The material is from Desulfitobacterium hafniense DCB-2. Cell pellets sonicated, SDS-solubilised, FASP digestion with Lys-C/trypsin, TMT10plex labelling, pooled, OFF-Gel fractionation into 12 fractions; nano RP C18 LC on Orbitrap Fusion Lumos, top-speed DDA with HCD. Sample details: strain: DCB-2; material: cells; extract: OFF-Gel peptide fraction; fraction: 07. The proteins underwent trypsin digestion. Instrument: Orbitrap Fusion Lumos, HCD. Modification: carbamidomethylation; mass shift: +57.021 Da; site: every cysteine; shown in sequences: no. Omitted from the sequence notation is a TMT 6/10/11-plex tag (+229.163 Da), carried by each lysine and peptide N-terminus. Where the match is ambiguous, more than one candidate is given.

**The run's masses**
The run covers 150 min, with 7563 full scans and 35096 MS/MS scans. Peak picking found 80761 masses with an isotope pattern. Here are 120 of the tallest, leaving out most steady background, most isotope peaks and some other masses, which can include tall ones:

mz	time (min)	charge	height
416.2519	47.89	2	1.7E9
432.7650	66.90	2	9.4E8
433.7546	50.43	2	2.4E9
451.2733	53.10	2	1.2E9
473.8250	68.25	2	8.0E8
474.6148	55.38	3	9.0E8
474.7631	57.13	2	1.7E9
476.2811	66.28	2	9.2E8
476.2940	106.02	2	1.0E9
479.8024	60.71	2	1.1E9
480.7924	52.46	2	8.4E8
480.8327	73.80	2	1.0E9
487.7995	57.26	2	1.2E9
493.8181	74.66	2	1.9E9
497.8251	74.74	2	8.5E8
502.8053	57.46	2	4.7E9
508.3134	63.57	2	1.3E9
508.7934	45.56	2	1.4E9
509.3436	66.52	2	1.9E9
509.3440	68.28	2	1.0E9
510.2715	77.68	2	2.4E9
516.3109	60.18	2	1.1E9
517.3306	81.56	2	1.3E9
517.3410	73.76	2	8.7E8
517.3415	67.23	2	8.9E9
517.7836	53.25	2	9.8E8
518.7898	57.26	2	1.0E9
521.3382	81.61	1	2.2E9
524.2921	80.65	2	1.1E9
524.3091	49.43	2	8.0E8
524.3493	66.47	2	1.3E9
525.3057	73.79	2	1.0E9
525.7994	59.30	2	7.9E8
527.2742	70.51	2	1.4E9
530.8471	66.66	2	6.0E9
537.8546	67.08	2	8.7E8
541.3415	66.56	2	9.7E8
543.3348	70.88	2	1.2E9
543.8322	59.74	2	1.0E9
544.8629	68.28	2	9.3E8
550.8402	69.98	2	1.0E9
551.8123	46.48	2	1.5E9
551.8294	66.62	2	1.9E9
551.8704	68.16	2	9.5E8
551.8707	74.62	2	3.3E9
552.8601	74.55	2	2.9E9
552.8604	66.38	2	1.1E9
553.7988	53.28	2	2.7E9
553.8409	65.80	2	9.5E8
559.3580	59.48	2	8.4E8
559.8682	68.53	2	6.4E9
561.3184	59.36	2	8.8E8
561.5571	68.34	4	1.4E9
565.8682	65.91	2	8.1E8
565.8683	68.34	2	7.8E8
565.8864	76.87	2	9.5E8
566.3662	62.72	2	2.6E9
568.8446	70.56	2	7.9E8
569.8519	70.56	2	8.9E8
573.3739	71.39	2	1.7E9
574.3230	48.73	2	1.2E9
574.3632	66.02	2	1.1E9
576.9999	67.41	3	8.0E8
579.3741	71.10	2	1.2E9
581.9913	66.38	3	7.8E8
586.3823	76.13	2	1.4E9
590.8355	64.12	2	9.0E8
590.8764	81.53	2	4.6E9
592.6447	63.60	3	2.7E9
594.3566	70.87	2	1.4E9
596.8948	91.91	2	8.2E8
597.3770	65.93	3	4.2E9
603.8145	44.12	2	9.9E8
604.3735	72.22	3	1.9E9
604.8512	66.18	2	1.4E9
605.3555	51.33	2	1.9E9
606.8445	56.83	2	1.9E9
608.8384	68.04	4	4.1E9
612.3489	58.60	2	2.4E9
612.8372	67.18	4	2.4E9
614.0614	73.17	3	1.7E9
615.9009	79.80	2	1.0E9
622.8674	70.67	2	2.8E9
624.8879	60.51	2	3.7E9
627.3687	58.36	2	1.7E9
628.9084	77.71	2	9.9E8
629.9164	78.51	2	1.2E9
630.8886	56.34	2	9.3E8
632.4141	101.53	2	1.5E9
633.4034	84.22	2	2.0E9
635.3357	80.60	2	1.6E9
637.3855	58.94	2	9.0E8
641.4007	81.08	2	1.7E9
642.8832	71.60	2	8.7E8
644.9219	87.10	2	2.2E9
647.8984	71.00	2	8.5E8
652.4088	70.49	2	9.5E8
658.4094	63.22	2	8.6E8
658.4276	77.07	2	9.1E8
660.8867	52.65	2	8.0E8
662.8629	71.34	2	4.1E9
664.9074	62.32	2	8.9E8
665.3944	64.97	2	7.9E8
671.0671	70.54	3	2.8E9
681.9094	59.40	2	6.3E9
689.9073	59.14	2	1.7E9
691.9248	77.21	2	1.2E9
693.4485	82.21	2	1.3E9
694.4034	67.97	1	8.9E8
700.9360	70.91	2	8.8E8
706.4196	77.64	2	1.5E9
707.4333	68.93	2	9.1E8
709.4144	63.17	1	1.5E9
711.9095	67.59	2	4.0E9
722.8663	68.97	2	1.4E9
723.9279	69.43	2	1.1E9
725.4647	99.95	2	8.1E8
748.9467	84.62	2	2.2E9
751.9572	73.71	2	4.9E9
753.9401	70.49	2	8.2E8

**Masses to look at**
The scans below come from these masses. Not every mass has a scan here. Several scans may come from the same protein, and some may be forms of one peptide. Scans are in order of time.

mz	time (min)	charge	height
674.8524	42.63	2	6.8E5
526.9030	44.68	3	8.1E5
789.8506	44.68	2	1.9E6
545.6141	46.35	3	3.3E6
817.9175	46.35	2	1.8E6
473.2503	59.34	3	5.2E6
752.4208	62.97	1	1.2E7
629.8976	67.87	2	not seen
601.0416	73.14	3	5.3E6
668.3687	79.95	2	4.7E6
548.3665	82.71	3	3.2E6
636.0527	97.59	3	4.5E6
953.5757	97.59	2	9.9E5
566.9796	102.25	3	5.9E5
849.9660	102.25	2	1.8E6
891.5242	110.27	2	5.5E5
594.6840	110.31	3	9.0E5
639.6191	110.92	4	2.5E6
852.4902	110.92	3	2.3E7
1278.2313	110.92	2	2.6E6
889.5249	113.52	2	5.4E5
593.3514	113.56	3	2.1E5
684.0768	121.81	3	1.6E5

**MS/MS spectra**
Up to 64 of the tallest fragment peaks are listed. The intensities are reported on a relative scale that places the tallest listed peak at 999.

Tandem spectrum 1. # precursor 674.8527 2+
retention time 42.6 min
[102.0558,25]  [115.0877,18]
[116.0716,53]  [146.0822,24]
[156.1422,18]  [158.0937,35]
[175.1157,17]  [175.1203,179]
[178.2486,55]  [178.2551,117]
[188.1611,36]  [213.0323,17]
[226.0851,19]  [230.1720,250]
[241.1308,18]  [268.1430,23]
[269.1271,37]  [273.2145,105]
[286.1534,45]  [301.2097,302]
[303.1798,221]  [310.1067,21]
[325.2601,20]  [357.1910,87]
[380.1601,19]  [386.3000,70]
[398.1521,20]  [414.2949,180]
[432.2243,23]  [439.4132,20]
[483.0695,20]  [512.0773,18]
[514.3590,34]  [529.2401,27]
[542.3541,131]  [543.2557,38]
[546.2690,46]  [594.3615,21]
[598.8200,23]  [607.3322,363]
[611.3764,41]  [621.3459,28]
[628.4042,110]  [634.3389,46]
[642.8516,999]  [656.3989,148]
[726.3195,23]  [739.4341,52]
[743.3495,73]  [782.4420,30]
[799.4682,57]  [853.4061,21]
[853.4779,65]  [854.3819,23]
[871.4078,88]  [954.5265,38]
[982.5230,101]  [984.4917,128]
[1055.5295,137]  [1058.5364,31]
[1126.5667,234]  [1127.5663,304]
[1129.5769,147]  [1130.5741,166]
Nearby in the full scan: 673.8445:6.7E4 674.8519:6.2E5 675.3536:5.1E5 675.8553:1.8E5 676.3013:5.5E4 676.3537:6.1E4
Plausible peptides:
1. AIQNM(ox)NEQR [0.99]
Assignments:
[102.0558,25] [imm. E]  [115.0877,18] [none]
[116.0716,53] [none]  [146.0822,24] [none]
[156.1422,18] [none]  [158.0937,35] [y1-NH3]
[175.1157,17] [none]  [175.1203,179] [y1]
[178.2486,55] [none]  [178.2551,117] [none]
[188.1611,36] [none]  [213.0323,17] [none]
[226.0851,19] [none]  [230.1720,250] [whole tag]
[241.1308,18] [none]  [268.1430,23] [none]
[269.1271,37] [none]  [273.2145,105] [a1]
[286.1534,45] [y2-NH3]  [301.2097,302] [b1]
[303.1798,221] [y2]  [310.1067,21] [none]
[325.2601,20] [none]  [357.1910,87] [none]
[380.1601,19] [none]  [386.3000,70] [a2]
[398.1521,20] [none]  [414.2949,180] [b2]
[432.2243,23] [y3]  [439.4132,20] [none]
[483.0695,20] [none]  [512.0773,18] [none]
[514.3590,34] [a3]  [529.2401,27] [y4-NH3]
[542.3541,131] [b3]  [543.2557,38] [none]
[546.2690,46] [y4]  [594.3615,21] [none]
[598.8200,23] [none]  [607.3322,363] [none]
[611.3764,41] [none]  [621.3459,28] [none]
[628.4042,110] [a4]  [634.3389,46] [none]
[642.8516,999] [precursor-CH4SO++]  [656.3989,148] [b4]
[726.3195,23] [none]  [739.4341,52] [b5-CH4SO]
[743.3495,73] [y6-CH4SO]  [782.4420,30] [none]
[799.4682,57] [none]  [853.4061,21] [none]
[853.4779,65] [b6-CH4SO]  [854.3819,23] [none]
[871.4078,88] [y7-CH4SO]  [954.5265,38] [none]
[982.5230,101] [b7-CH4SO]  [984.4917,128] [y8-CH4SO]
[1055.5295,137] [none]  [1058.5364,31] [none]
[1126.5667,234] [none]  [1127.5663,304] [none]
[1129.5769,147] [none]  [1130.5741,166] [none]

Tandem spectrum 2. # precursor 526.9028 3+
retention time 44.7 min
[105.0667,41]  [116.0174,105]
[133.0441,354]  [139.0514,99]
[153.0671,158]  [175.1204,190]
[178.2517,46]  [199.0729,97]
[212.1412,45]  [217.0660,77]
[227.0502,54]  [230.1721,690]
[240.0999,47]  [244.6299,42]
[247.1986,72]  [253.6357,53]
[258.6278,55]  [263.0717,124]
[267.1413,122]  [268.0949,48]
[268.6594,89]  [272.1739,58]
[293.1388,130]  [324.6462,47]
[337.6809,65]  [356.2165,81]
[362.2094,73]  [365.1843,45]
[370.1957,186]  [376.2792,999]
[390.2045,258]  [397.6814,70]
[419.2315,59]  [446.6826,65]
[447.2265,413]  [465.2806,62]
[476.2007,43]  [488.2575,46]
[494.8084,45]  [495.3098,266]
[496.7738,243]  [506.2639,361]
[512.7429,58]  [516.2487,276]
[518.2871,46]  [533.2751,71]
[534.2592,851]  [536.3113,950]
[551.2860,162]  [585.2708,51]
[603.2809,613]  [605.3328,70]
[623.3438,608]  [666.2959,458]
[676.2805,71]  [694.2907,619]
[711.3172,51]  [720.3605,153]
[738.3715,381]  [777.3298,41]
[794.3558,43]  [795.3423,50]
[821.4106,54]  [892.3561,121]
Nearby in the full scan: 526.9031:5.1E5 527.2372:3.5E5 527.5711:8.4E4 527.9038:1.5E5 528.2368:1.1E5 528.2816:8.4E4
Plausible peptides:
1. CGSCM(ox)DSCK [0.99]
Assignments:
[105.0667,41] [none]  [116.0174,105] [none]
[133.0441,354] [imm. C(cam)]  [139.0514,99] [none]
[153.0671,158] [none]  [175.1204,190] [none]
[178.2517,46] [none]  [199.0729,97] [none]
[212.1412,45] [none]  [217.0660,77] [none]
[227.0502,54] [none]  [230.1721,690] [whole tag]
[240.0999,47] [none]  [244.6299,42] [none]
[247.1986,72] [none]  [253.6357,53] [none]
[258.6278,55] [none]  [263.0717,124] [internal M(ox)D]
[267.1413,122] [none]  [268.0949,48] [none]
[268.6594,89] [y2++]  [272.1739,58] [none]
[293.1388,130] [none]  [324.6462,47] [none]
[337.6809,65] [none]  [356.2165,81] [none]
[362.2094,73] [a1]  [365.1843,45] [none]
[370.1957,186] [none]  [376.2792,999] [y1]
[390.2045,258] [b1]  [397.6814,70] [none]
[419.2315,59] [a2]  [446.6826,65] [none]
[447.2265,413] [b2]  [465.2806,62] [none]
[476.2007,43] [none]  [488.2575,46] [none]
[494.8084,45] [none]  [495.3098,266] [none]
[496.7738,243] [none]  [506.2639,361] [a3]
[512.7429,58] [none]  [516.2487,276] [b3-H2O]
[518.2871,46] [none]  [533.2751,71] [none]
[534.2592,851] [b3]  [536.3113,950] [y2]
[551.2860,162] [none]  [585.2708,51] [none]
[603.2809,613] [none]  [605.3328,70] [y3-H2O]
[623.3438,608] [y3]  [666.2959,458] [a4]
[676.2805,71] [b4-H2O]  [694.2907,619] [b4]
[711.3172,51] [none]  [720.3605,153] [y4-H2O]
[738.3715,381] [y4]  [777.3298,41] [b5-CH4SO]
[794.3558,43] [none]  [795.3423,50] [none]
[821.4106,54] [y5-CH4SO]  [892.3561,121] [b6-CH4SO]

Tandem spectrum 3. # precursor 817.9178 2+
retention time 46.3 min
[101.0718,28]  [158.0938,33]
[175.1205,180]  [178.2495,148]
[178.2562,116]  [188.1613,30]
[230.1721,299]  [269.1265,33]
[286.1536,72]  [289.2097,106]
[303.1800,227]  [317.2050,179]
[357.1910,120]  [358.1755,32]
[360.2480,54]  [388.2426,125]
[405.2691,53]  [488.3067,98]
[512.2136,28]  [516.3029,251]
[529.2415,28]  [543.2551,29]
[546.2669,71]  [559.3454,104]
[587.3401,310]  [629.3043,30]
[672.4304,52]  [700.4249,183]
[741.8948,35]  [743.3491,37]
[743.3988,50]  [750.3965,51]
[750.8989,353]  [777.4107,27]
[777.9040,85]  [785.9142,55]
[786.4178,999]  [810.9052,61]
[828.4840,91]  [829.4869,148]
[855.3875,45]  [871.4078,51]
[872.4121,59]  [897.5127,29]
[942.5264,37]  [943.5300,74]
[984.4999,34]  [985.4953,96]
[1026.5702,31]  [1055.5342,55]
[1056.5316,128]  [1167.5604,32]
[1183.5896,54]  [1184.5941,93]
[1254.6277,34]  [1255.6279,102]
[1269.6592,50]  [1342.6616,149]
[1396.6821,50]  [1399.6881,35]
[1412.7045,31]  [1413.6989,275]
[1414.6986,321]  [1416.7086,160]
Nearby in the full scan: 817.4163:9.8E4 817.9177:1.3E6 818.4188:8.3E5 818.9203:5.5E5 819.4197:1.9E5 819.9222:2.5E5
Relative to scan 1, the neutral mass is about 286.13 Da heavier. Shared peaks include that scan's y1, y2 and y4. Shifted by that mass: that scan's b1 to 587.3401 (b4 here), b2 to 700.4249 (b5 here), b3 to 828.4840 (b6 here), b4 to 942.5264 (b7 here).
Plausible peptides:
1. SAQAIQNM(ox)NEQR [0.99]
Assignments:
[101.0718,28] [imm. Q]  [158.0938,33] [y1-NH3]
[175.1205,180] [y1]  [178.2495,148] [none]
[178.2562,116] [none]  [188.1613,30] [none]
[230.1721,299] [whole tag]  [269.1265,33] [none]
[286.1536,72] [y2-NH3]  [289.2097,106] [a1]
[303.1800,227] [y2]  [317.2050,179] [b1]
[357.1910,120] [none]  [358.1755,32] [none]
[360.2480,54] [a2]  [388.2426,125] [b2]
[405.2691,53] [none]  [488.3067,98] [a3]
[512.2136,28] [none]  [516.3029,251] [b3]
[529.2415,28] [y4-NH3]  [543.2551,29] [none]
[546.2669,71] [y4]  [559.3454,104] [a4]
[587.3401,310] [b4]  [629.3043,30] [y5-CH4SO]
[672.4304,52] [a5]  [700.4249,183] [b5]
[741.8948,35] [none]  [743.3491,37] [y6-CH4SO]
[743.3988,50] [none]  [750.3965,51] [none]
[750.8989,353] [none]  [777.4107,27] [none]
[777.9040,85] [none]  [785.9142,55] [precursor-CH4SO++]
[786.4178,999] [none]  [810.9052,61] [none]
[828.4840,91] [b6]  [829.4869,148] [none]
[855.3875,45] [none]  [871.4078,51] [y7-CH4SO]
[872.4121,59] [none]  [897.5127,29] [none]
[942.5264,37] [b7]  [943.5300,74] [none]
[984.4999,34] [y8-CH4SO]  [985.4953,96] [none]
[1026.5702,31] [none]  [1055.5342,55] [y9-CH4SO]
[1056.5316,128] [none]  [1167.5604,32] [none]
[1183.5896,54] [y10-CH4SO]  [1184.5941,93] [none]
[1254.6277,34] [y11-CH4SO]  [1255.6279,102] [none]
[1269.6592,50] [none]  [1342.6616,149] [none]
[1396.6821,50] [none]  [1399.6881,35] [none]
[1412.7045,31] [none]  [1413.6989,275] [none]
[1414.6986,321] [none]  [1416.7086,160] [none]

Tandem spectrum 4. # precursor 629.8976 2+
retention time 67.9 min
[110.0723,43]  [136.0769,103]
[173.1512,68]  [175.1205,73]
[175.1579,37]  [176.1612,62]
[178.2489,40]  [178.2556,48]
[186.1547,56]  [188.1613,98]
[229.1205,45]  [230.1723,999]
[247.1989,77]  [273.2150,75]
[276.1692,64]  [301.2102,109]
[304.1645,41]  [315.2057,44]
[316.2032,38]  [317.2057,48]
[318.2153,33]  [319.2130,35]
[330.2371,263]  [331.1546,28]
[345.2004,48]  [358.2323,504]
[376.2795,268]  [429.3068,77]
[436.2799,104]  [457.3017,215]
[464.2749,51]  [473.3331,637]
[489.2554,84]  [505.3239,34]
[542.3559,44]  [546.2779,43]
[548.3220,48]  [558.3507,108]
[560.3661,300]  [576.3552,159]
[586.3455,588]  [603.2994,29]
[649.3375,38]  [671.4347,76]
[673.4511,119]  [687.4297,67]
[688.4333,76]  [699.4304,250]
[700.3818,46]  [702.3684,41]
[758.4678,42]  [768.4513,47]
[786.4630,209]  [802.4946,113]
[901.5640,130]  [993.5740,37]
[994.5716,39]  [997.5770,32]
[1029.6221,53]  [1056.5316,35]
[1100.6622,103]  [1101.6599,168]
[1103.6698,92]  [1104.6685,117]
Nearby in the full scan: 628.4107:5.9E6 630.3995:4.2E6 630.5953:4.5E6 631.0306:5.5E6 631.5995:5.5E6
Plausible peptides:
1. QVEISPK [0.99]
Assignments:
[110.0723,43] [none]  [136.0769,103] [none]
[173.1512,68] [none]  [175.1205,73] [none]
[175.1579,37] [none]  [176.1612,62] [none]
[178.2489,40] [none]  [178.2556,48] [none]
[186.1547,56] [none]  [188.1613,98] [none]
[229.1205,45] [internal VE]  [230.1723,999] [whole tag]
[247.1989,77] [none]  [273.2150,75] [none]
[276.1692,64] [none]  [301.2102,109] [none]
[304.1645,41] [none]  [315.2057,44] [none]
[316.2032,38] [none]  [317.2057,48] [none]
[318.2153,33] [none]  [319.2130,35] [none]
[330.2371,263] [a1]  [331.1546,28] [none]
[345.2004,48] [none]  [358.2323,504] [b1]
[376.2795,268] [y1]  [429.3068,77] [a2]
[436.2799,104] [none]  [457.3017,215] [b2]
[464.2749,51] [none]  [473.3331,637] [y2]
[489.2554,84] [none]  [505.3239,34] [none]
[542.3559,44] [y3-H2O]  [546.2779,43] [none]
[548.3220,48] [none]  [558.3507,108] [a3]
[560.3661,300] [y3]  [576.3552,159] [none]
[586.3455,588] [b3]  [603.2994,29] [none]
[649.3375,38] [none]  [671.4347,76] [a4]
[673.4511,119] [y4]  [687.4297,67] [none]
[688.4333,76] [none]  [699.4304,250] [b4]
[700.3818,46] [none]  [702.3684,41] [none]
[758.4678,42] [a5]  [768.4513,47] [b5-H2O]
[786.4630,209] [b5]  [802.4946,113] [y5]
[901.5640,130] [y6]  [993.5740,37] [none]
[994.5716,39] [none]  [997.5770,32] [none]
[1029.6221,53] [none]  [1056.5316,35] [none]
[1100.6622,103] [none]  [1101.6599,168] [none]
[1103.6698,92] [none]  [1104.6685,117] [none]

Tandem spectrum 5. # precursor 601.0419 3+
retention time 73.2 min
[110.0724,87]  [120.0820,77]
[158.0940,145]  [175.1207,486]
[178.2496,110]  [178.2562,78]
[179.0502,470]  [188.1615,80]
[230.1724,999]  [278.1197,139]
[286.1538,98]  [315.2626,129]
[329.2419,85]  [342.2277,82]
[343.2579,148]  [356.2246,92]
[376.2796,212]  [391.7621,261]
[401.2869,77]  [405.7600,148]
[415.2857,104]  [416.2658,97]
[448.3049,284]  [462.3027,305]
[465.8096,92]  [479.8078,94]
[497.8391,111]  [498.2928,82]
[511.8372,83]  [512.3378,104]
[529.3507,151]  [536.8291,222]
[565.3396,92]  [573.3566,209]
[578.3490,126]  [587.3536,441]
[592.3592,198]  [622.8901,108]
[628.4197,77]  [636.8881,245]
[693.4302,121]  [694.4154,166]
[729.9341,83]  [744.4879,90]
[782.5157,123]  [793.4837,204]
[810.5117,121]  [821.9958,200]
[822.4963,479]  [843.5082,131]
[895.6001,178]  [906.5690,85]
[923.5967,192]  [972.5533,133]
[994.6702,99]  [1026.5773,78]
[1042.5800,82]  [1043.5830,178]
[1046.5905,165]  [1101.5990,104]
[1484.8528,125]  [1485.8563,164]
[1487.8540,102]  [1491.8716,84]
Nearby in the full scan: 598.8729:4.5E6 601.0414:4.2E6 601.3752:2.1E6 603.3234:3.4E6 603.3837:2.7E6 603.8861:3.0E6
Plausible peptides:
1. IKEENTVIIGAR [0.99]
Assignments:
[110.0724,87] [none]  [120.0820,77] [none]
[158.0940,145] [y1-NH3]  [175.1207,486] [y1]
[178.2496,110] [none]  [178.2562,78] [none]
[179.0502,470] [none]  [188.1615,80] [none]
[230.1724,999] [whole tag]  [278.1197,139] [none]
[286.1538,98] [y3-NH3]  [315.2626,129] [a1]
[329.2419,85] [none]  [342.2277,82] [none]
[343.2579,148] [b1]  [356.2246,92] [none]
[376.2796,212] [none]  [391.7621,261] [none]
[401.2869,77] [none]  [405.7600,148] [none]
[415.2857,104] [b3++]  [416.2658,97] [y4]
[448.3049,284] [none]  [462.3027,305] [none]
[465.8096,92] [none]  [479.8078,94] [b4++]
[497.8391,111] [none]  [498.2928,82] [none]
[511.8372,83] [none]  [512.3378,104] [none]
[529.3507,151] [y5]  [536.8291,222] [b5++]
[565.3396,92] [none]  [573.3566,209] [none]
[578.3490,126] [b6-H2O++]  [587.3536,441] [b6++]
[592.3592,198] [none]  [622.8901,108] [none]
[628.4197,77] [y6]  [636.8881,245] [b7++]
[693.4302,121] [b8++]  [694.4154,166] [none]
[729.9341,83] [y11++]  [744.4879,90] [none]
[782.5157,123] [none]  [793.4837,204] [none]
[810.5117,121] [none]  [821.9958,200] [none]
[822.4963,479] [none]  [843.5082,131] [y8]
[895.6001,178] [none]  [906.5690,85] [none]
[923.5967,192] [none]  [972.5533,133] [y9]
[994.6702,99] [none]  [1026.5773,78] [none]
[1042.5800,82] [none]  [1043.5830,178] [none]
[1046.5905,165] [none]  [1101.5990,104] [y10]
[1484.8528,125] [none]  [1485.8563,164] [none]
[1487.8540,102] [none]  [1491.8716,84] [none]

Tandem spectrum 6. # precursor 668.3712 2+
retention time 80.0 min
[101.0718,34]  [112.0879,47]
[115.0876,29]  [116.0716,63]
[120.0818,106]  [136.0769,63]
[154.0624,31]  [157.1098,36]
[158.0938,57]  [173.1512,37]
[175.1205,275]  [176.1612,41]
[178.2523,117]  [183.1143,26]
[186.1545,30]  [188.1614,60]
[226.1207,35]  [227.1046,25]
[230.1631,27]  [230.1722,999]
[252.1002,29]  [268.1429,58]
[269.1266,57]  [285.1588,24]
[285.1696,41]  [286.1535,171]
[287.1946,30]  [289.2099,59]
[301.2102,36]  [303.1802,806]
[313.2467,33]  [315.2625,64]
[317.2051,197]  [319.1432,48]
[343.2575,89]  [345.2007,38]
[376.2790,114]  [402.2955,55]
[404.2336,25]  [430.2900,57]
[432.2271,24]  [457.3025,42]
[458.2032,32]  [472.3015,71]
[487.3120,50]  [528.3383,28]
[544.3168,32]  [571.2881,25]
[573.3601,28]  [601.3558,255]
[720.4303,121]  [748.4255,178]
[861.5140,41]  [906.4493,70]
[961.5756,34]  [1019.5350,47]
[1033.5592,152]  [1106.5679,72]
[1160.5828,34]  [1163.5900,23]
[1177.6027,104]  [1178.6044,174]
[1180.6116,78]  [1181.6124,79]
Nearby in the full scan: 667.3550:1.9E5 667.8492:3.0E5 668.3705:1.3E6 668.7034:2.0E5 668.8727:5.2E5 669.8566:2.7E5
Plausible peptides:
1. SIGNFIGDQR [0.99]
Assignments:
[101.0718,34] [imm. Q]  [112.0879,47] [imm. R-NH3]
[115.0876,29] [none]  [116.0716,63] [none]
[120.0818,106] [imm. F]  [136.0769,63] [none]
[154.0624,31] [none]  [157.1098,36] [y1-H2O]
[158.0938,57] [y1-NH3]  [173.1512,37] [none]
[175.1205,275] [y1]  [176.1612,41] [none]
[178.2523,117] [none]  [183.1143,26] [none]
[186.1545,30] [none]  [188.1614,60] [none]
[226.1207,35] [none]  [227.1046,25] [none]
[230.1631,27] [none]  [230.1722,999] [whole tag]
[252.1002,29] [none]  [268.1429,58] [none]
[269.1266,57] [none]  [285.1588,24] [internal IGN]
[285.1696,41] [y2-H2O]  [286.1535,171] [y2-NH3]
[287.1946,30] [none]  [289.2099,59] [a1]
[301.2102,36] [none]  [303.1802,806] [y2]
[313.2467,33] [none]  [315.2625,64] [none]
[317.2051,197] [b1]  [319.1432,48] [internal GNF]
[343.2575,89] [none]  [345.2007,38] [none]
[376.2790,114] [none]  [402.2955,55] [a2]
[404.2336,25] [none]  [430.2900,57] [b2]
[432.2271,24] [internal IGNF]  [457.3025,42] [none]
[458.2032,32] [y4-NH3]  [472.3015,71] [none]
[487.3120,50] [b3]  [528.3383,28] [none]
[544.3168,32] [none]  [571.2881,25] [y5-NH3]
[573.3601,28] [a4]  [601.3558,255] [b4]
[720.4303,121] [a5]  [748.4255,178] [b5]
[861.5140,41] [b6]  [906.4493,70] [y8]
[961.5756,34] [none]  [1019.5350,47] [y9]
[1033.5592,152] [b8]  [1106.5679,72] [none]
[1160.5828,34] [none]  [1163.5900,23] [none]
[1177.6027,104] [none]  [1178.6044,174] [none]
[1180.6116,78] [none]  [1181.6124,79] [none]

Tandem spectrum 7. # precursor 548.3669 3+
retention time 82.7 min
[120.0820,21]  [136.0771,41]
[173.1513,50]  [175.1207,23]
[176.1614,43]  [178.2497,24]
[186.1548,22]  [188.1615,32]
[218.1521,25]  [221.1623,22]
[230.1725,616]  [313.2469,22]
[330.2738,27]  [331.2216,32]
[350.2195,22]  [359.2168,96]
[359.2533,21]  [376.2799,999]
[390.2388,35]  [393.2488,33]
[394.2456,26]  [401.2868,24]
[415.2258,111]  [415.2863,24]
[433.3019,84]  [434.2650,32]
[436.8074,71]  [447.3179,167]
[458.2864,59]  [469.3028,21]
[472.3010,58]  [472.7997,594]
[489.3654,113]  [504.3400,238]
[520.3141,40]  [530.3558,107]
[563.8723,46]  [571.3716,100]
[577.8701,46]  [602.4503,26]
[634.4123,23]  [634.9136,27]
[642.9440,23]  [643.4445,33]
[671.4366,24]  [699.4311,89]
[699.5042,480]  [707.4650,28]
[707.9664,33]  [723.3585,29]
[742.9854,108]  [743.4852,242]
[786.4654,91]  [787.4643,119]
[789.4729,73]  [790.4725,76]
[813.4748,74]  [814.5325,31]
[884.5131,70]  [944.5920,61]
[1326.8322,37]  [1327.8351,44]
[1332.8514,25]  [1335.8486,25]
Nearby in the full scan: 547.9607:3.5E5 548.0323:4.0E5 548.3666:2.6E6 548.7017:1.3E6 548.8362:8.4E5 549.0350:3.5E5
Plausible peptides:
1. EIKDPLLK [0.99]
Assignments:
[120.0820,21] [none]  [136.0771,41] [none]
[173.1513,50] [none]  [175.1207,23] [none]
[176.1614,43] [none]  [178.2497,24] [none]
[186.1548,22] [none]  [188.1615,32] [none]
[218.1521,25] [none]  [221.1623,22] [none]
[230.1725,616] [whole tag]  [313.2469,22] [none]
[330.2738,27] [none]  [331.2216,32] [a1]
[350.2195,22] [none]  [359.2168,96] [b1]
[359.2533,21] [y1-NH3]  [376.2799,999] [y1]
[390.2388,35] [none]  [393.2488,33] [none]
[394.2456,26] [none]  [401.2868,24] [none]
[415.2258,111] [none]  [415.2863,24] [b3++]
[433.3019,84] [none]  [434.2650,32] [none]
[436.8074,71] [none]  [447.3179,167] [none]
[458.2864,59] [none]  [469.3028,21] [none]
[472.3010,58] [b2]  [472.7997,594] [b4++]
[489.3654,113] [y2]  [504.3400,238] [none]
[520.3141,40] [none]  [530.3558,107] [none]
[563.8723,46] [none]  [571.3716,100] [none]
[577.8701,46] [b6++]  [602.4503,26] [y3]
[634.4123,23] [b7++]  [634.9136,27] [b7++ iso1]
[642.9440,23] [y7++]  [643.4445,33] [y7++ iso1]
[671.4366,24] [none]  [699.4311,89] [none]
[699.5042,480] [y4]  [707.4650,28] [none]
[707.9664,33] [none]  [723.3585,29] [none]
[742.9854,108] [none]  [743.4852,242] [none]
[786.4654,91] [none]  [787.4643,119] [none]
[789.4729,73] [none]  [790.4725,76] [none]
[813.4748,74] [none]  [814.5325,31] [y5]
[884.5131,70] [none]  [944.5920,61] [b4]
[1326.8322,37] [none]  [1327.8351,44] [none]
[1332.8514,25] [none]  [1335.8486,25] [none]

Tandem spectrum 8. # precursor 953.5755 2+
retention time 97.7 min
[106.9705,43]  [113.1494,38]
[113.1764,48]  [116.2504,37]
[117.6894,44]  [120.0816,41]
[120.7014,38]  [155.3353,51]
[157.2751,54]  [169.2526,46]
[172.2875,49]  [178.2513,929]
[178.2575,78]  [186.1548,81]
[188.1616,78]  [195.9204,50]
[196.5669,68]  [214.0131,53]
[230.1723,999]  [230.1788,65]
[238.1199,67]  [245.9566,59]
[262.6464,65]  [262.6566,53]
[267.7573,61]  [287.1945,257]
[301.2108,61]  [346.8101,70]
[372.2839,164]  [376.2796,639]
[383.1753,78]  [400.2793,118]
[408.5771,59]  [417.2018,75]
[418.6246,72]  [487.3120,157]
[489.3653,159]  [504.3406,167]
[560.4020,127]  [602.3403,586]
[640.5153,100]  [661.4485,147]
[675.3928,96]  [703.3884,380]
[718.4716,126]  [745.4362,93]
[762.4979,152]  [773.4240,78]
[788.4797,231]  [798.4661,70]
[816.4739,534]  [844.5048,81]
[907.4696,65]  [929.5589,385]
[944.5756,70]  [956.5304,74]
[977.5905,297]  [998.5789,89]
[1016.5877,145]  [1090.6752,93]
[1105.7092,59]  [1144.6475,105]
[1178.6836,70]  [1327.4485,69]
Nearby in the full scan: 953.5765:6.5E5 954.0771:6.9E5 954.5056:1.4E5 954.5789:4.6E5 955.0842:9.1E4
Plausible peptides:
1. GISDTLISQTTALK [0.99]
Assignments:
[106.9705,43] [none]  [113.1494,38] [none]
[113.1764,48] [none]  [116.2504,37] [none]
[117.6894,44] [none]  [120.0816,41] [none]
[120.7014,38] [none]  [155.3353,51] [none]
[157.2751,54] [none]  [169.2526,46] [none]
[172.2875,49] [none]  [178.2513,929] [none]
[178.2575,78] [none]  [186.1548,81] [none]
[188.1616,78] [none]  [195.9204,50] [none]
[196.5669,68] [none]  [214.0131,53] [none]
[230.1723,999] [whole tag]  [230.1788,65] [none]
[238.1199,67] [none]  [245.9566,59] [none]
[262.6464,65] [none]  [262.6566,53] [none]
[267.7573,61] [none]  [287.1945,257] [b1]
[301.2108,61] [none]  [346.8101,70] [none]
[372.2839,164] [a2]  [376.2796,639] [y1]
[383.1753,78] [none]  [400.2793,118] [b2]
[408.5771,59] [none]  [417.2018,75] [internal ISDT]
[418.6246,72] [none]  [487.3120,157] [b3]
[489.3653,159] [y2]  [504.3406,167] [none]
[560.4020,127] [y3]  [602.3403,586] [b4]
[640.5153,100] [none]  [661.4485,147] [y4]
[675.3928,96] [a5]  [703.3884,380] [b5]
[718.4716,126] [none]  [745.4362,93] [none]
[762.4979,152] [y5]  [773.4240,78] [none]
[788.4797,231] [a6]  [798.4661,70] [b6-H2O]
[816.4739,534] [b6]  [844.5048,81] [none]
[907.4696,65] [none]  [929.5589,385] [b7]
[944.5756,70] [precursor-H2O++]  [956.5304,74] [none]
[977.5905,297] [y7]  [998.5789,89] [b8-H2O]
[1016.5877,145] [b8]  [1090.6752,93] [y8]
[1105.7092,59] [none]  [1144.6475,105] [b9]
[1178.6836,70] [none]  [1327.4485,69] [none]

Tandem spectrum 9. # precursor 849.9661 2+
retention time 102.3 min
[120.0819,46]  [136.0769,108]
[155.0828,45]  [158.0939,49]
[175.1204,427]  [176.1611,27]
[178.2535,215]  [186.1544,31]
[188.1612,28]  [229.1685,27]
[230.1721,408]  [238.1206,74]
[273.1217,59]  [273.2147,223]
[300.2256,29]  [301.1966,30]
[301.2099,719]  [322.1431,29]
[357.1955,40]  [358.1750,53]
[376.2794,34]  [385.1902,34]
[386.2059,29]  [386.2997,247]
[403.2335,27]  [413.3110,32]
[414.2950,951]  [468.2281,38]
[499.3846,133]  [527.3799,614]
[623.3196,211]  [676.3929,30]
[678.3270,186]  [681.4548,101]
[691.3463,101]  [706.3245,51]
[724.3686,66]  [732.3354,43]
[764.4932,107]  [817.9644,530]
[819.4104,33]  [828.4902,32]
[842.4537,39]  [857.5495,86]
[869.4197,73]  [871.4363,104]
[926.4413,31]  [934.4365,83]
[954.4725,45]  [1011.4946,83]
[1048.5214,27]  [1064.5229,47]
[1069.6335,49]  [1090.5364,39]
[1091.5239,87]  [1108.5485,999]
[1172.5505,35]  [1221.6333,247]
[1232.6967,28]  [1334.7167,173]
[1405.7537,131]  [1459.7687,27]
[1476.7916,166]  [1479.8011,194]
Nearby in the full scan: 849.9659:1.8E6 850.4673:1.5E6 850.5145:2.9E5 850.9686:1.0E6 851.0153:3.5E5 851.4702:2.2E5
Plausible peptides:
1. ALLPGM(ox)FTGYIDR [0.99]
Assignments:
[120.0819,46] [imm. F]  [136.0769,108] [imm. Y]
[155.0828,45] [internal PG]  [158.0939,49] [y1-NH3]
[175.1204,427] [y1]  [176.1611,27] [none]
[178.2535,215] [none]  [186.1544,31] [none]
[188.1612,28] [none]  [229.1685,27] [none]
[230.1721,408] [whole tag]  [238.1206,74] [none]
[273.1217,59] [y2-NH3]  [273.2147,223] [a1]
[300.2256,29] [none]  [301.1966,30] [none]
[301.2099,719] [b1]  [322.1431,29] [internal TGY]
[357.1955,40] [none]  [358.1750,53] [none]
[376.2794,34] [none]  [385.1902,34] [none]
[386.2059,29] [y3-NH3]  [386.2997,247] [a2]
[403.2335,27] [y3]  [413.3110,32] [none]
[414.2950,951] [b2]  [468.2281,38] [none]
[499.3846,133] [a3]  [527.3799,614] [b3]
[623.3196,211] [y5]  [676.3929,30] [none]
[678.3270,186] [none]  [681.4548,101] [b5]
[691.3463,101] [y12-NH3++]  [706.3245,51] [none]
[724.3686,66] [y6]  [732.3354,43] [none]
[764.4932,107] [b6-CH4SO]  [817.9644,530] [precursor-CH4SO++]
[819.4104,33] [none]  [828.4902,32] [b6]
[842.4537,39] [none]  [857.5495,86] [none]
[869.4197,73] [none]  [871.4363,104] [y7]
[926.4413,31] [none]  [934.4365,83] [none]
[954.4725,45] [y8-CH4SO]  [1011.4946,83] [y9-CH4SO]
[1048.5214,27] [none]  [1064.5229,47] [none]
[1069.6335,49] [b9-CH4SO]  [1090.5364,39] [none]
[1091.5239,87] [none]  [1108.5485,999] [y10-CH4SO]
[1172.5505,35] [y10]  [1221.6333,247] [y11-CH4SO]
[1232.6967,28] [b10-CH4SO]  [1334.7167,173] [y12-CH4SO]
[1405.7537,131] [none]  [1459.7687,27] [none]
[1476.7916,166] [none]  [1479.8011,194] [none]

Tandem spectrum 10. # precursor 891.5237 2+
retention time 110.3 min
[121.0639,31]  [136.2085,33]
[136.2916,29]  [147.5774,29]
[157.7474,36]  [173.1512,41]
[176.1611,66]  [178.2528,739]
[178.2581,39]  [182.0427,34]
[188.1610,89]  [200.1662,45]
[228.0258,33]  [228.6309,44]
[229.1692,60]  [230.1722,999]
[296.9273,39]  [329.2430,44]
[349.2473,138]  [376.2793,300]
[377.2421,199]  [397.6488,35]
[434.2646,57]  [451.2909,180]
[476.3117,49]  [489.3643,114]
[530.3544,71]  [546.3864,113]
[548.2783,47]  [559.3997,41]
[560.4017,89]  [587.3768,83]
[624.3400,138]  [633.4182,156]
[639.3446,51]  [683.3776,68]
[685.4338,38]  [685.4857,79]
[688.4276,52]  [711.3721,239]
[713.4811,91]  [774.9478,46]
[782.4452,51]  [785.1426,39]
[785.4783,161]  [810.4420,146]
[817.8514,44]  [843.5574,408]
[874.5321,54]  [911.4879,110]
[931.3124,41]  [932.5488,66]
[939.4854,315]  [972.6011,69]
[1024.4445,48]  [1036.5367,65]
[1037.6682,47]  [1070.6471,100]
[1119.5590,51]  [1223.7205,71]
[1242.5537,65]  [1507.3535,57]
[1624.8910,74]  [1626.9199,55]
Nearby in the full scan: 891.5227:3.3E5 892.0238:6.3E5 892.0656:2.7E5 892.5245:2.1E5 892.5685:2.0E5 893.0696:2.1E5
Plausible peptides:
1. FGW(kyn)SVEPLSGLK [0.90]
Assignments:
[121.0639,31] [none]  [136.2085,33] [none]
[136.2916,29] [none]  [147.5774,29] [none]
[157.7474,36] [none]  [173.1512,41] [none]
[176.1611,66] [none]  [178.2528,739] [none]
[178.2581,39] [none]  [182.0427,34] [none]
[188.1610,89] [none]  [200.1662,45] [none]
[228.0258,33] [none]  [228.6309,44] [none]
[229.1692,60] [none]  [230.1722,999] [whole tag]
[296.9273,39] [none]  [329.2430,44] [none]
[349.2473,138] [a1]  [376.2793,300] [y1]
[377.2421,199] [b1]  [397.6488,35] [none]
[434.2646,57] [b2]  [451.2909,180] [none]
[476.3117,49] [none]  [489.3643,114] [y2]
[530.3544,71] [none]  [546.3864,113] [y3]
[548.2783,47] [none]  [559.3997,41] [none]
[560.4017,89] [none]  [587.3768,83] [none]
[624.3400,138] [b3]  [633.4182,156] [y4]
[639.3446,51] [none]  [683.3776,68] [a4]
[685.4338,38] [none]  [685.4857,79] [none]
[688.4276,52] [none]  [711.3721,239] [b4]
[713.4811,91] [none]  [774.9478,46] [none]
[782.4452,51] [a5]  [785.1426,39] [none]
[785.4783,161] [none]  [810.4420,146] [b5]
[817.8514,44] [none]  [843.5574,408] [y6]
[874.5321,54] [none]  [911.4879,110] [a6]
[931.3124,41] [none]  [932.5488,66] [none]
[939.4854,315] [b6]  [972.6011,69] [y7]
[1024.4445,48] [none]  [1036.5367,65] [b7]
[1037.6682,47] [none]  [1070.6471,100] [none]
[1119.5590,51] [none]  [1223.7205,71] [none]
[1242.5537,65] [none]  [1507.3535,57] [none]
[1624.8910,74] [none]  [1626.9199,55] [none]

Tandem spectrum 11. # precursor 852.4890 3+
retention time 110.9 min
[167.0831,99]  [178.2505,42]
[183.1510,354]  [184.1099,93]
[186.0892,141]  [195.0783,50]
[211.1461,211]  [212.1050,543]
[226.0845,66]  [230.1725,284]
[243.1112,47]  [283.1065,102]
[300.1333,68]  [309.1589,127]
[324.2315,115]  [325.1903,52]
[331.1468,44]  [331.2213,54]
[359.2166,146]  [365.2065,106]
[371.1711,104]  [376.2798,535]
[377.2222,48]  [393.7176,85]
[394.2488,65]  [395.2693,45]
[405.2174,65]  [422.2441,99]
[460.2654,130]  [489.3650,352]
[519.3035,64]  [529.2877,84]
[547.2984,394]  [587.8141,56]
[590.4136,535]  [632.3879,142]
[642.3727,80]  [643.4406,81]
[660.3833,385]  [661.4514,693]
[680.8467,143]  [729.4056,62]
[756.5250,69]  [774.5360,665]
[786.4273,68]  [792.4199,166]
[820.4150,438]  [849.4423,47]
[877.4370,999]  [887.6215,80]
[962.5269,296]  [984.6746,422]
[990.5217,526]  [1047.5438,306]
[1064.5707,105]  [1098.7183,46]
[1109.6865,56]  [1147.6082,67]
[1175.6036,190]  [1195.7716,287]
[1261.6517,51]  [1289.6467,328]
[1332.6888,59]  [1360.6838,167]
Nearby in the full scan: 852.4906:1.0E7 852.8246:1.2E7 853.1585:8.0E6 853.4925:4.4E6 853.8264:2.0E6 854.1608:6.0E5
Plausible peptides:
1. ETSLCGLGQNAPNPILATLK [0.99]
Assignments:
[167.0831,99] [none]  [178.2505,42] [none]
[183.1510,354] [internal PI-CO]  [184.1099,93] [internal PN-CO]
[186.0892,141] [internal GQ]  [195.0783,50] [none]
[211.1461,211] [internal PI]  [212.1050,543] [internal PN]
[226.0845,66] [none]  [230.1725,284] [whole tag]
[243.1112,47] [internal QN]  [283.1065,102] [none]
[300.1333,68] [internal GQN]  [309.1589,127] [internal PNP]
[324.2315,115] [internal PIL]  [325.1903,52] [internal NPI]
[331.1468,44] [internal LCG]  [331.2213,54] [a1]
[359.2166,146] [b1]  [365.2065,106] [none]
[371.1711,104] [internal GQNA]  [376.2798,535] [y1]
[377.2222,48] [none]  [393.7176,85] [none]
[394.2488,65] [none]  [395.2693,45] [internal PILA]
[405.2174,65] [none]  [422.2441,99] [internal PNPI]
[460.2654,130] [b2]  [489.3650,352] [y2]
[519.3035,64] [a3]  [529.2877,84] [b3-H2O]
[547.2984,394] [b3]  [587.8141,56] [none]
[590.4136,535] [y3]  [632.3879,142] [a4]
[642.3727,80] [b4-H2O]  [643.4406,81] [y4-H2O]
[660.3833,385] [b4]  [661.4514,693] [y4]
[680.8467,143] [none]  [729.4056,62] [none]
[756.5250,69] [y5-H2O]  [774.5360,665] [y5]
[786.4273,68] [none]  [792.4199,166] [a5]
[820.4150,438] [b5]  [849.4423,47] [a6]
[877.4370,999] [b6]  [887.6215,80] [y6]
[962.5269,296] [a7]  [984.6746,422] [y7]
[990.5217,526] [b7]  [1047.5438,306] [b8]
[1064.5707,105] [none]  [1098.7183,46] [y8]
[1109.6865,56] [none]  [1147.6082,67] [a9]
[1175.6036,190] [b9]  [1195.7716,287] [y9]
[1261.6517,51] [a10]  [1289.6467,328] [b10]
[1332.6888,59] [a11]  [1360.6838,167] [b11]

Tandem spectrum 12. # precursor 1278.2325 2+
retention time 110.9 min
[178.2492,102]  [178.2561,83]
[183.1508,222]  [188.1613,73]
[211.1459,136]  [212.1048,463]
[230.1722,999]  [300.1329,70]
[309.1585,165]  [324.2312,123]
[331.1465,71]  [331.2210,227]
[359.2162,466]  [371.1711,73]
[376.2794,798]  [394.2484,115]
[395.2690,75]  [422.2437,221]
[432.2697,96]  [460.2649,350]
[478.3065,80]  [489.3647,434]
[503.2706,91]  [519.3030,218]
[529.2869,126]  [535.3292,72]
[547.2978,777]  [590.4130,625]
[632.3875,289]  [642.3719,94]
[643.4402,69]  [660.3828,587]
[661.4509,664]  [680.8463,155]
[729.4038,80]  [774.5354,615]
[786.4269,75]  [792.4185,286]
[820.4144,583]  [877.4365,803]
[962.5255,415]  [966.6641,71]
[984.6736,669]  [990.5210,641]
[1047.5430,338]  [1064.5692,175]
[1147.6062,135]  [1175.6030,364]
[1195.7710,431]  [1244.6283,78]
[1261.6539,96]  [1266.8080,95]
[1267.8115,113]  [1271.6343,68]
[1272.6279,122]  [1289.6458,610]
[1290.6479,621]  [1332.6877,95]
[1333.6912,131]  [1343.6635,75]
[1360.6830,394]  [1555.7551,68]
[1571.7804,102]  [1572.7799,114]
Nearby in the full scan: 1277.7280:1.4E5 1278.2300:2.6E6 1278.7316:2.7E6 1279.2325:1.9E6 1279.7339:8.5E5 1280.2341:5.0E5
Same neutral mass as scan 11, at another charge and at about the same time. Recurring here: scan 11's b11, y1, y2, y3, y4, y5, y7 and y9.
Plausible peptides:
1. ETSLCGLGQNAPNPILATLK [0.99]
Assignments:
[178.2492,102] [none]  [178.2561,83] [none]
[183.1508,222] [internal PI-CO]  [188.1613,73] [none]
[211.1459,136] [internal PI]  [212.1048,463] [internal PN]
[230.1722,999] [whole tag]  [300.1329,70] [internal GQN]
[309.1585,165] [internal PNP]  [324.2312,123] [internal PIL]
[331.1465,71] [internal LCG]  [331.2210,227] [a1]
[359.2162,466] [b1]  [371.1711,73] [internal GQNA]
[376.2794,798] [y1]  [394.2484,115] [none]
[395.2690,75] [internal PILA]  [422.2437,221] [internal PNPI]
[432.2697,96] [a2]  [460.2649,350] [b2]
[478.3065,80] [none]  [489.3647,434] [y2]
[503.2706,91] [none]  [519.3030,218] [a3]
[529.2869,126] [b3-H2O]  [535.3292,72] [internal PNPIL]
[547.2978,777] [b3]  [590.4130,625] [y3]
[632.3875,289] [a4]  [642.3719,94] [b4-H2O]
[643.4402,69] [y4-H2O]  [660.3828,587] [b4]
[661.4509,664] [y4]  [680.8463,155] [none]
[729.4038,80] [none]  [774.5354,615] [y5]
[786.4269,75] [none]  [792.4185,286] [a5]
[820.4144,583] [b5]  [877.4365,803] [b6]
[962.5255,415] [a7]  [966.6641,71] [y7-H2O]
[984.6736,669] [y7]  [990.5210,641] [b7]
[1047.5430,338] [b8]  [1064.5692,175] [none]
[1147.6062,135] [a9]  [1175.6030,364] [b9]
[1195.7710,431] [y9]  [1244.6283,78] [none]
[1261.6539,96] [a10]  [1266.8080,95] [y10]
[1267.8115,113] [y10 iso1]  [1271.6343,68] [b10-H2O]
[1272.6279,122] [b10-NH3]  [1289.6458,610] [b10]
[1290.6479,621] [b10 iso1]  [1332.6877,95] [a11]
[1333.6912,131] [a11 iso1]  [1343.6635,75] [b11-NH3]
[1360.6830,394] [b11]  [1555.7551,68] [none]
[1571.7804,102] [b13]  [1572.7799,114] [b13 iso1]

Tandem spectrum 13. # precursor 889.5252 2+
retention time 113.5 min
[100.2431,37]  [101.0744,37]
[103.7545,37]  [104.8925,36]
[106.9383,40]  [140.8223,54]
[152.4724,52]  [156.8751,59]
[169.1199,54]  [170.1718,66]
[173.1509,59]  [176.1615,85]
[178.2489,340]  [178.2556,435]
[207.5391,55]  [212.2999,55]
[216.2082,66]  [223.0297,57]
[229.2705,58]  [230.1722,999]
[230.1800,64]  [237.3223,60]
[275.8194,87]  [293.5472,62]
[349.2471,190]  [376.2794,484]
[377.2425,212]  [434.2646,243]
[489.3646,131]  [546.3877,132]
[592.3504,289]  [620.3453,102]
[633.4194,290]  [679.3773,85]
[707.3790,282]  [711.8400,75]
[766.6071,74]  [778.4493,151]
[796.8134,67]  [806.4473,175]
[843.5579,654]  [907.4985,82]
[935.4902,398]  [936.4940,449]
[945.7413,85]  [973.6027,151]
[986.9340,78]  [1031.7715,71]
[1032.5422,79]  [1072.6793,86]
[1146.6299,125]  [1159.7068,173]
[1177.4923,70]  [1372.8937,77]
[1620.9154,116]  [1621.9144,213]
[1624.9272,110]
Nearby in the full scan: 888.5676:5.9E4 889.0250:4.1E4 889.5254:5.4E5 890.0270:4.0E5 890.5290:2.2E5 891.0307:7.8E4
Compared with scan 10, the neutral mass is about 4.00 Da lighter. Shared peaks include that scan's b1, b2, y1, y2, y3, y4 and y6. Moved by the same mass: that scan's b3 to 620.3453, b4 to 707.3790, b5 to 806.4473, b6 to 935.4902, b7 to 1032.5422.
Plausible peptides:
1. FGWSVEPLSGLK [0.99]
Assignments:
[100.2431,37] [none]  [101.0744,37] [none]
[103.7545,37] [none]  [104.8925,36] [none]
[106.9383,40] [none]  [140.8223,54] [none]
[152.4724,52] [none]  [156.8751,59] [none]
[169.1199,54] [none]  [170.1718,66] [none]
[173.1509,59] [none]  [176.1615,85] [none]
[178.2489,340] [none]  [178.2556,435] [none]
[207.5391,55] [none]  [212.2999,55] [none]
[216.2082,66] [none]  [223.0297,57] [none]
[229.2705,58] [none]  [230.1722,999] [whole tag]
[230.1800,64] [none]  [237.3223,60] [none]
[275.8194,87] [none]  [293.5472,62] [none]
[349.2471,190] [a1]  [376.2794,484] [y1]
[377.2425,212] [b1]  [434.2646,243] [b2]
[489.3646,131] [y2]  [546.3877,132] [y3]
[592.3504,289] [a3]  [620.3453,102] [b3]
[633.4194,290] [y4]  [679.3773,85] [none]
[707.3790,282] [b4]  [711.8400,75] [none]
[766.6071,74] [none]  [778.4493,151] [a5]
[796.8134,67] [none]  [806.4473,175] [b5]
[843.5579,654] [y6]  [907.4985,82] [a6]
[935.4902,398] [b6]  [936.4940,449] [b6 iso1]
[945.7413,85] [none]  [973.6027,151] [none]
[986.9340,78] [none]  [1031.7715,71] [none]
[1032.5422,79] [b7]  [1072.6793,86] [none]
[1146.6299,125] [none]  [1159.7068,173] [none]
[1177.4923,70] [none]  [1372.8937,77] [none]
[1620.9154,116] [none]  [1621.9144,213] [none]
[1624.9272,110] [none]

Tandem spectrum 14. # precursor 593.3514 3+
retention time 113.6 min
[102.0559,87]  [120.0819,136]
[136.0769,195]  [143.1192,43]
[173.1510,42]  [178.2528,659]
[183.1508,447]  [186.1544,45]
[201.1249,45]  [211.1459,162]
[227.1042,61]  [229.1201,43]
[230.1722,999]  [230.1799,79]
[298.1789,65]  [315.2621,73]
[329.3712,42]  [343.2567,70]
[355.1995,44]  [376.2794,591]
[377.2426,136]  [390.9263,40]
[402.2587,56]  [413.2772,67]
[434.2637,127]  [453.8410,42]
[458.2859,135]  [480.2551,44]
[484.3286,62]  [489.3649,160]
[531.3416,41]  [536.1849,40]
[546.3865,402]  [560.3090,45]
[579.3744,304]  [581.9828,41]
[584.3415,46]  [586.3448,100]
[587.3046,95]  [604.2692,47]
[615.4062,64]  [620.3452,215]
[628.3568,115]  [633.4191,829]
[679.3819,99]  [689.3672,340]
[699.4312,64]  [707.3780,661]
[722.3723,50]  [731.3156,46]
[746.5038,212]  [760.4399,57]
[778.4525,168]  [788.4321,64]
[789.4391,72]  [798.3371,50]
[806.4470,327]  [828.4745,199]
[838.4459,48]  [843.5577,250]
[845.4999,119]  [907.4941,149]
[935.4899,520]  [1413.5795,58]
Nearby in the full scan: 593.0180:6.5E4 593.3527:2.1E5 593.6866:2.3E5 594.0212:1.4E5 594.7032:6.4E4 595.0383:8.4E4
The same neutral mass as scan 13, at another charge and at about the same time. Shared peaks include scan 13's b4, b5, b6, y1, y2, y3, y4 and y6.
Plausible peptides:
1. FGWSVEPLSGLK [0.99]
Assignments:
[102.0559,87] [imm. E]  [120.0819,136] [imm. F]
[136.0769,195] [none]  [143.1192,43] [none]
[173.1510,42] [none]  [178.2528,659] [none]
[183.1508,447] [internal PL-CO]  [186.1544,45] [none]
[201.1249,45] [internal LS]  [211.1459,162] [internal PL]
[227.1042,61] [internal EP]  [229.1201,43] [internal VE]
[230.1722,999] [whole tag]  [230.1799,79] [none]
[298.1789,65] [internal PLS]  [315.2621,73] [none]
[329.3712,42] [none]  [343.2567,70] [none]
[355.1995,44] [internal PLSG]  [376.2794,591] [y1]
[377.2426,136] [b1]  [390.9263,40] [none]
[402.2587,56] [none]  [413.2772,67] [y6-H2O++]
[434.2637,127] [b2]  [453.8410,42] [none]
[458.2859,135] [none]  [480.2551,44] [none]
[484.3286,62] [none]  [489.3649,160] [y2]
[531.3416,41] [none]  [536.1849,40] [none]
[546.3865,402] [y3]  [560.3090,45] [none]
[579.3744,304] [none]  [581.9828,41] [none]
[584.3415,46] [none]  [586.3448,100] [none]
[587.3046,95] [none]  [604.2692,47] [none]
[615.4062,64] [y4-H2O]  [620.3452,215] [b3]
[628.3568,115] [none]  [633.4191,829] [y4]
[679.3819,99] [a4]  [689.3672,340] [b4-H2O]
[699.4312,64] [none]  [707.3780,661] [b4]
[722.3723,50] [none]  [731.3156,46] [none]
[746.5038,212] [y5]  [760.4399,57] [none]
[778.4525,168] [a5]  [788.4321,64] [b5-H2O]
[789.4391,72] [none]  [798.3371,50] [none]
[806.4470,327] [b5]  [828.4745,199] [none]
[838.4459,48] [none]  [843.5577,250] [y6]
[845.4999,119] [none]  [907.4941,149] [a6]
[935.4899,520] [b6]  [1413.5795,58] [none]

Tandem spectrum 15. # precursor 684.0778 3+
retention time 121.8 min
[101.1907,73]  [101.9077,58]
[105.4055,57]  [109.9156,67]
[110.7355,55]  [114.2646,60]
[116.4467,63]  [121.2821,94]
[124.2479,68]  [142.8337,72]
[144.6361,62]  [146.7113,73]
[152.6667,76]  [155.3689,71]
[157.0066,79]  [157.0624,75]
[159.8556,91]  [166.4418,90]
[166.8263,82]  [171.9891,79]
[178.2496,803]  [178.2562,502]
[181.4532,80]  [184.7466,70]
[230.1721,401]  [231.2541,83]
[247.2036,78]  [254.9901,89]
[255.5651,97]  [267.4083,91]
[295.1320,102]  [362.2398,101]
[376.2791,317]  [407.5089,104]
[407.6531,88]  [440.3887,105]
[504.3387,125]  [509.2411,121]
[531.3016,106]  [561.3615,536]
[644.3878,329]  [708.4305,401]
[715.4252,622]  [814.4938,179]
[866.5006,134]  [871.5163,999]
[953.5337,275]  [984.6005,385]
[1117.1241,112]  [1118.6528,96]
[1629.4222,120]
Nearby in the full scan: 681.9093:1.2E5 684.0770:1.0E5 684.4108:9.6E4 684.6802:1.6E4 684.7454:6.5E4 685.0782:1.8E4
Plausible peptides:
1. TAELAVGLISSAFGQK [0.99]
Assignments:
[101.1907,73] [none]  [101.9077,58] [none]
[105.4055,57] [none]  [109.9156,67] [none]
[110.7355,55] [none]  [114.2646,60] [none]
[116.4467,63] [none]  [121.2821,94] [none]
[124.2479,68] [none]  [142.8337,72] [none]
[144.6361,62] [none]  [146.7113,73] [none]
[152.6667,76] [none]  [155.3689,71] [none]
[157.0066,79] [none]  [157.0624,75] [none]
[159.8556,91] [none]  [166.4418,90] [none]
[166.8263,82] [none]  [171.9891,79] [none]
[178.2496,803] [none]  [178.2562,502] [none]
[181.4532,80] [none]  [184.7466,70] [none]
[230.1721,401] [whole tag]  [231.2541,83] [none]
[247.2036,78] [none]  [254.9901,89] [none]
[255.5651,97] [none]  [267.4083,91] [none]
[295.1320,102] [none]  [362.2398,101] [none]
[376.2791,317] [y1]  [407.5089,104] [none]
[407.6531,88] [none]  [440.3887,105] [none]
[504.3387,125] [y2]  [509.2411,121] [none]
[531.3016,106] [b3]  [561.3615,536] [y3]
[644.3878,329] [b4]  [708.4305,401] [y4]
[715.4252,622] [b5]  [814.4938,179] [b6]
[866.5006,134] [y6]  [871.5163,999] [b7]
[953.5337,275] [y7]  [984.6005,385] [b8]
[1117.1241,112] [none]  [1118.6528,96] [none]
[1629.4222,120] [none]

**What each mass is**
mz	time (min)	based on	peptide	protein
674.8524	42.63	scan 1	AIQNM(ox)NEQR	Cobalamin (Vitamin B12) biosynthesis CbiG protein (B8G237)
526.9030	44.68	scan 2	CGSCM(ox)DSCK	NADH dehydrogenase (Quinone) (B8FNS8)
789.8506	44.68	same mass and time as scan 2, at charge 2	CGSCM(ox)DSCK	NADH dehydrogenase (Quinone) (B8FNS8)
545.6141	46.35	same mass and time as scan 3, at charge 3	SAQAIQNM(ox)NEQR	Cobalamin (Vitamin B12) biosynthesis CbiG protein (B8G237)
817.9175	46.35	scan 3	SAQAIQNM(ox)NEQR	Cobalamin (Vitamin B12) biosynthesis CbiG protein (B8G237)
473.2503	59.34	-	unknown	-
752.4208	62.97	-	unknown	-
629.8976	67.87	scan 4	QVEISPK	Cobalamin (Vitamin B12) biosynthesis CbiG protein (B8G237)
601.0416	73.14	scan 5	IKEENTVIIGAR	Arginase (B8FW33)
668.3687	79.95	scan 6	SIGNFIGDQR	Capsule synthesis protein CapA domain-containing protein (B8FWZ7)
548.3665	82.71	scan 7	EIKDPLLK	Arginase (B8FW33)
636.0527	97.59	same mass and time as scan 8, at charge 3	GISDTLISQTTALK	Capsule synthesis protein CapA domain-containing protein (B8FWZ7)
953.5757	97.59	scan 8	GISDTLISQTTALK	Capsule synthesis protein CapA domain-containing protein (B8FWZ7)
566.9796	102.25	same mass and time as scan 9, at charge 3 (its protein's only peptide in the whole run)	ALLPGM(ox)FTGYIDR	Cytochrome b561 bacterial/Ni-hydrogenase domain-containing protein (B8FVJ8) (rests on one peptide)
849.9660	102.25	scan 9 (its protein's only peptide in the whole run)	ALLPGM(ox)FTGYIDR	Cytochrome b561 bacterial/Ni-hydrogenase domain-containing protein (B8FVJ8) (rests on one peptide)
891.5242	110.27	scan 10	FGW(kyn)SVEPLSGLK	Cobalamin (Vitamin B12) biosynthesis CbiG protein (B8G237)
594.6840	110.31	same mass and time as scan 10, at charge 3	FGW(kyn)SVEPLSGLK	Cobalamin (Vitamin B12) biosynthesis CbiG protein (B8G237)
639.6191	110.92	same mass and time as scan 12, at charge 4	ETSLCGLGQNAPNPILATLK	NADH dehydrogenase (Quinone) (B8FNS8)
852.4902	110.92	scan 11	ETSLCGLGQNAPNPILATLK	NADH dehydrogenase (Quinone) (B8FNS8)
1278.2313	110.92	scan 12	ETSLCGLGQNAPNPILATLK	NADH dehydrogenase (Quinone) (B8FNS8)
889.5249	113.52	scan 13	FGWSVEPLSGLK	Cobalamin (Vitamin B12) biosynthesis CbiG protein (B8G237)
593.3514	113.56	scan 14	FGWSVEPLSGLK	Cobalamin (Vitamin B12) biosynthesis CbiG protein (B8G237)
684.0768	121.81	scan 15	TAELAVGLISSAFGQK	Arginase (B8FW33)

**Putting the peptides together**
- Scans 1, 3, 4, 10, 13 and 14: 4 peptides of Cobalamin (Vitamin B12) biosynthesis CbiG protein (Dhaf_1299, B8G237). These scans cover residues 161-172, 278-284 and 316-327 of its 379 residues.
- Scans 2, 11 and 12: 2 peptides of NADH dehydrogenase (Quinone) (Dhaf_1397, B8FNS8). These scans cover residues 497-516 and 582-590 of its 597 residues.
- Scans 5, 7 and 15: 3 peptides of Arginase (Dhaf_0755, B8FW33). These scans cover residues 60-67, 165-176 and 283-298 of its 301 residues.
- Scans 6 and 8: 2 peptides of Capsule synthesis protein CapA domain-containing protein (Dhaf_0820, B8FWZ7). These scans cover residues 301-310 and 342-355 of its 429 residues.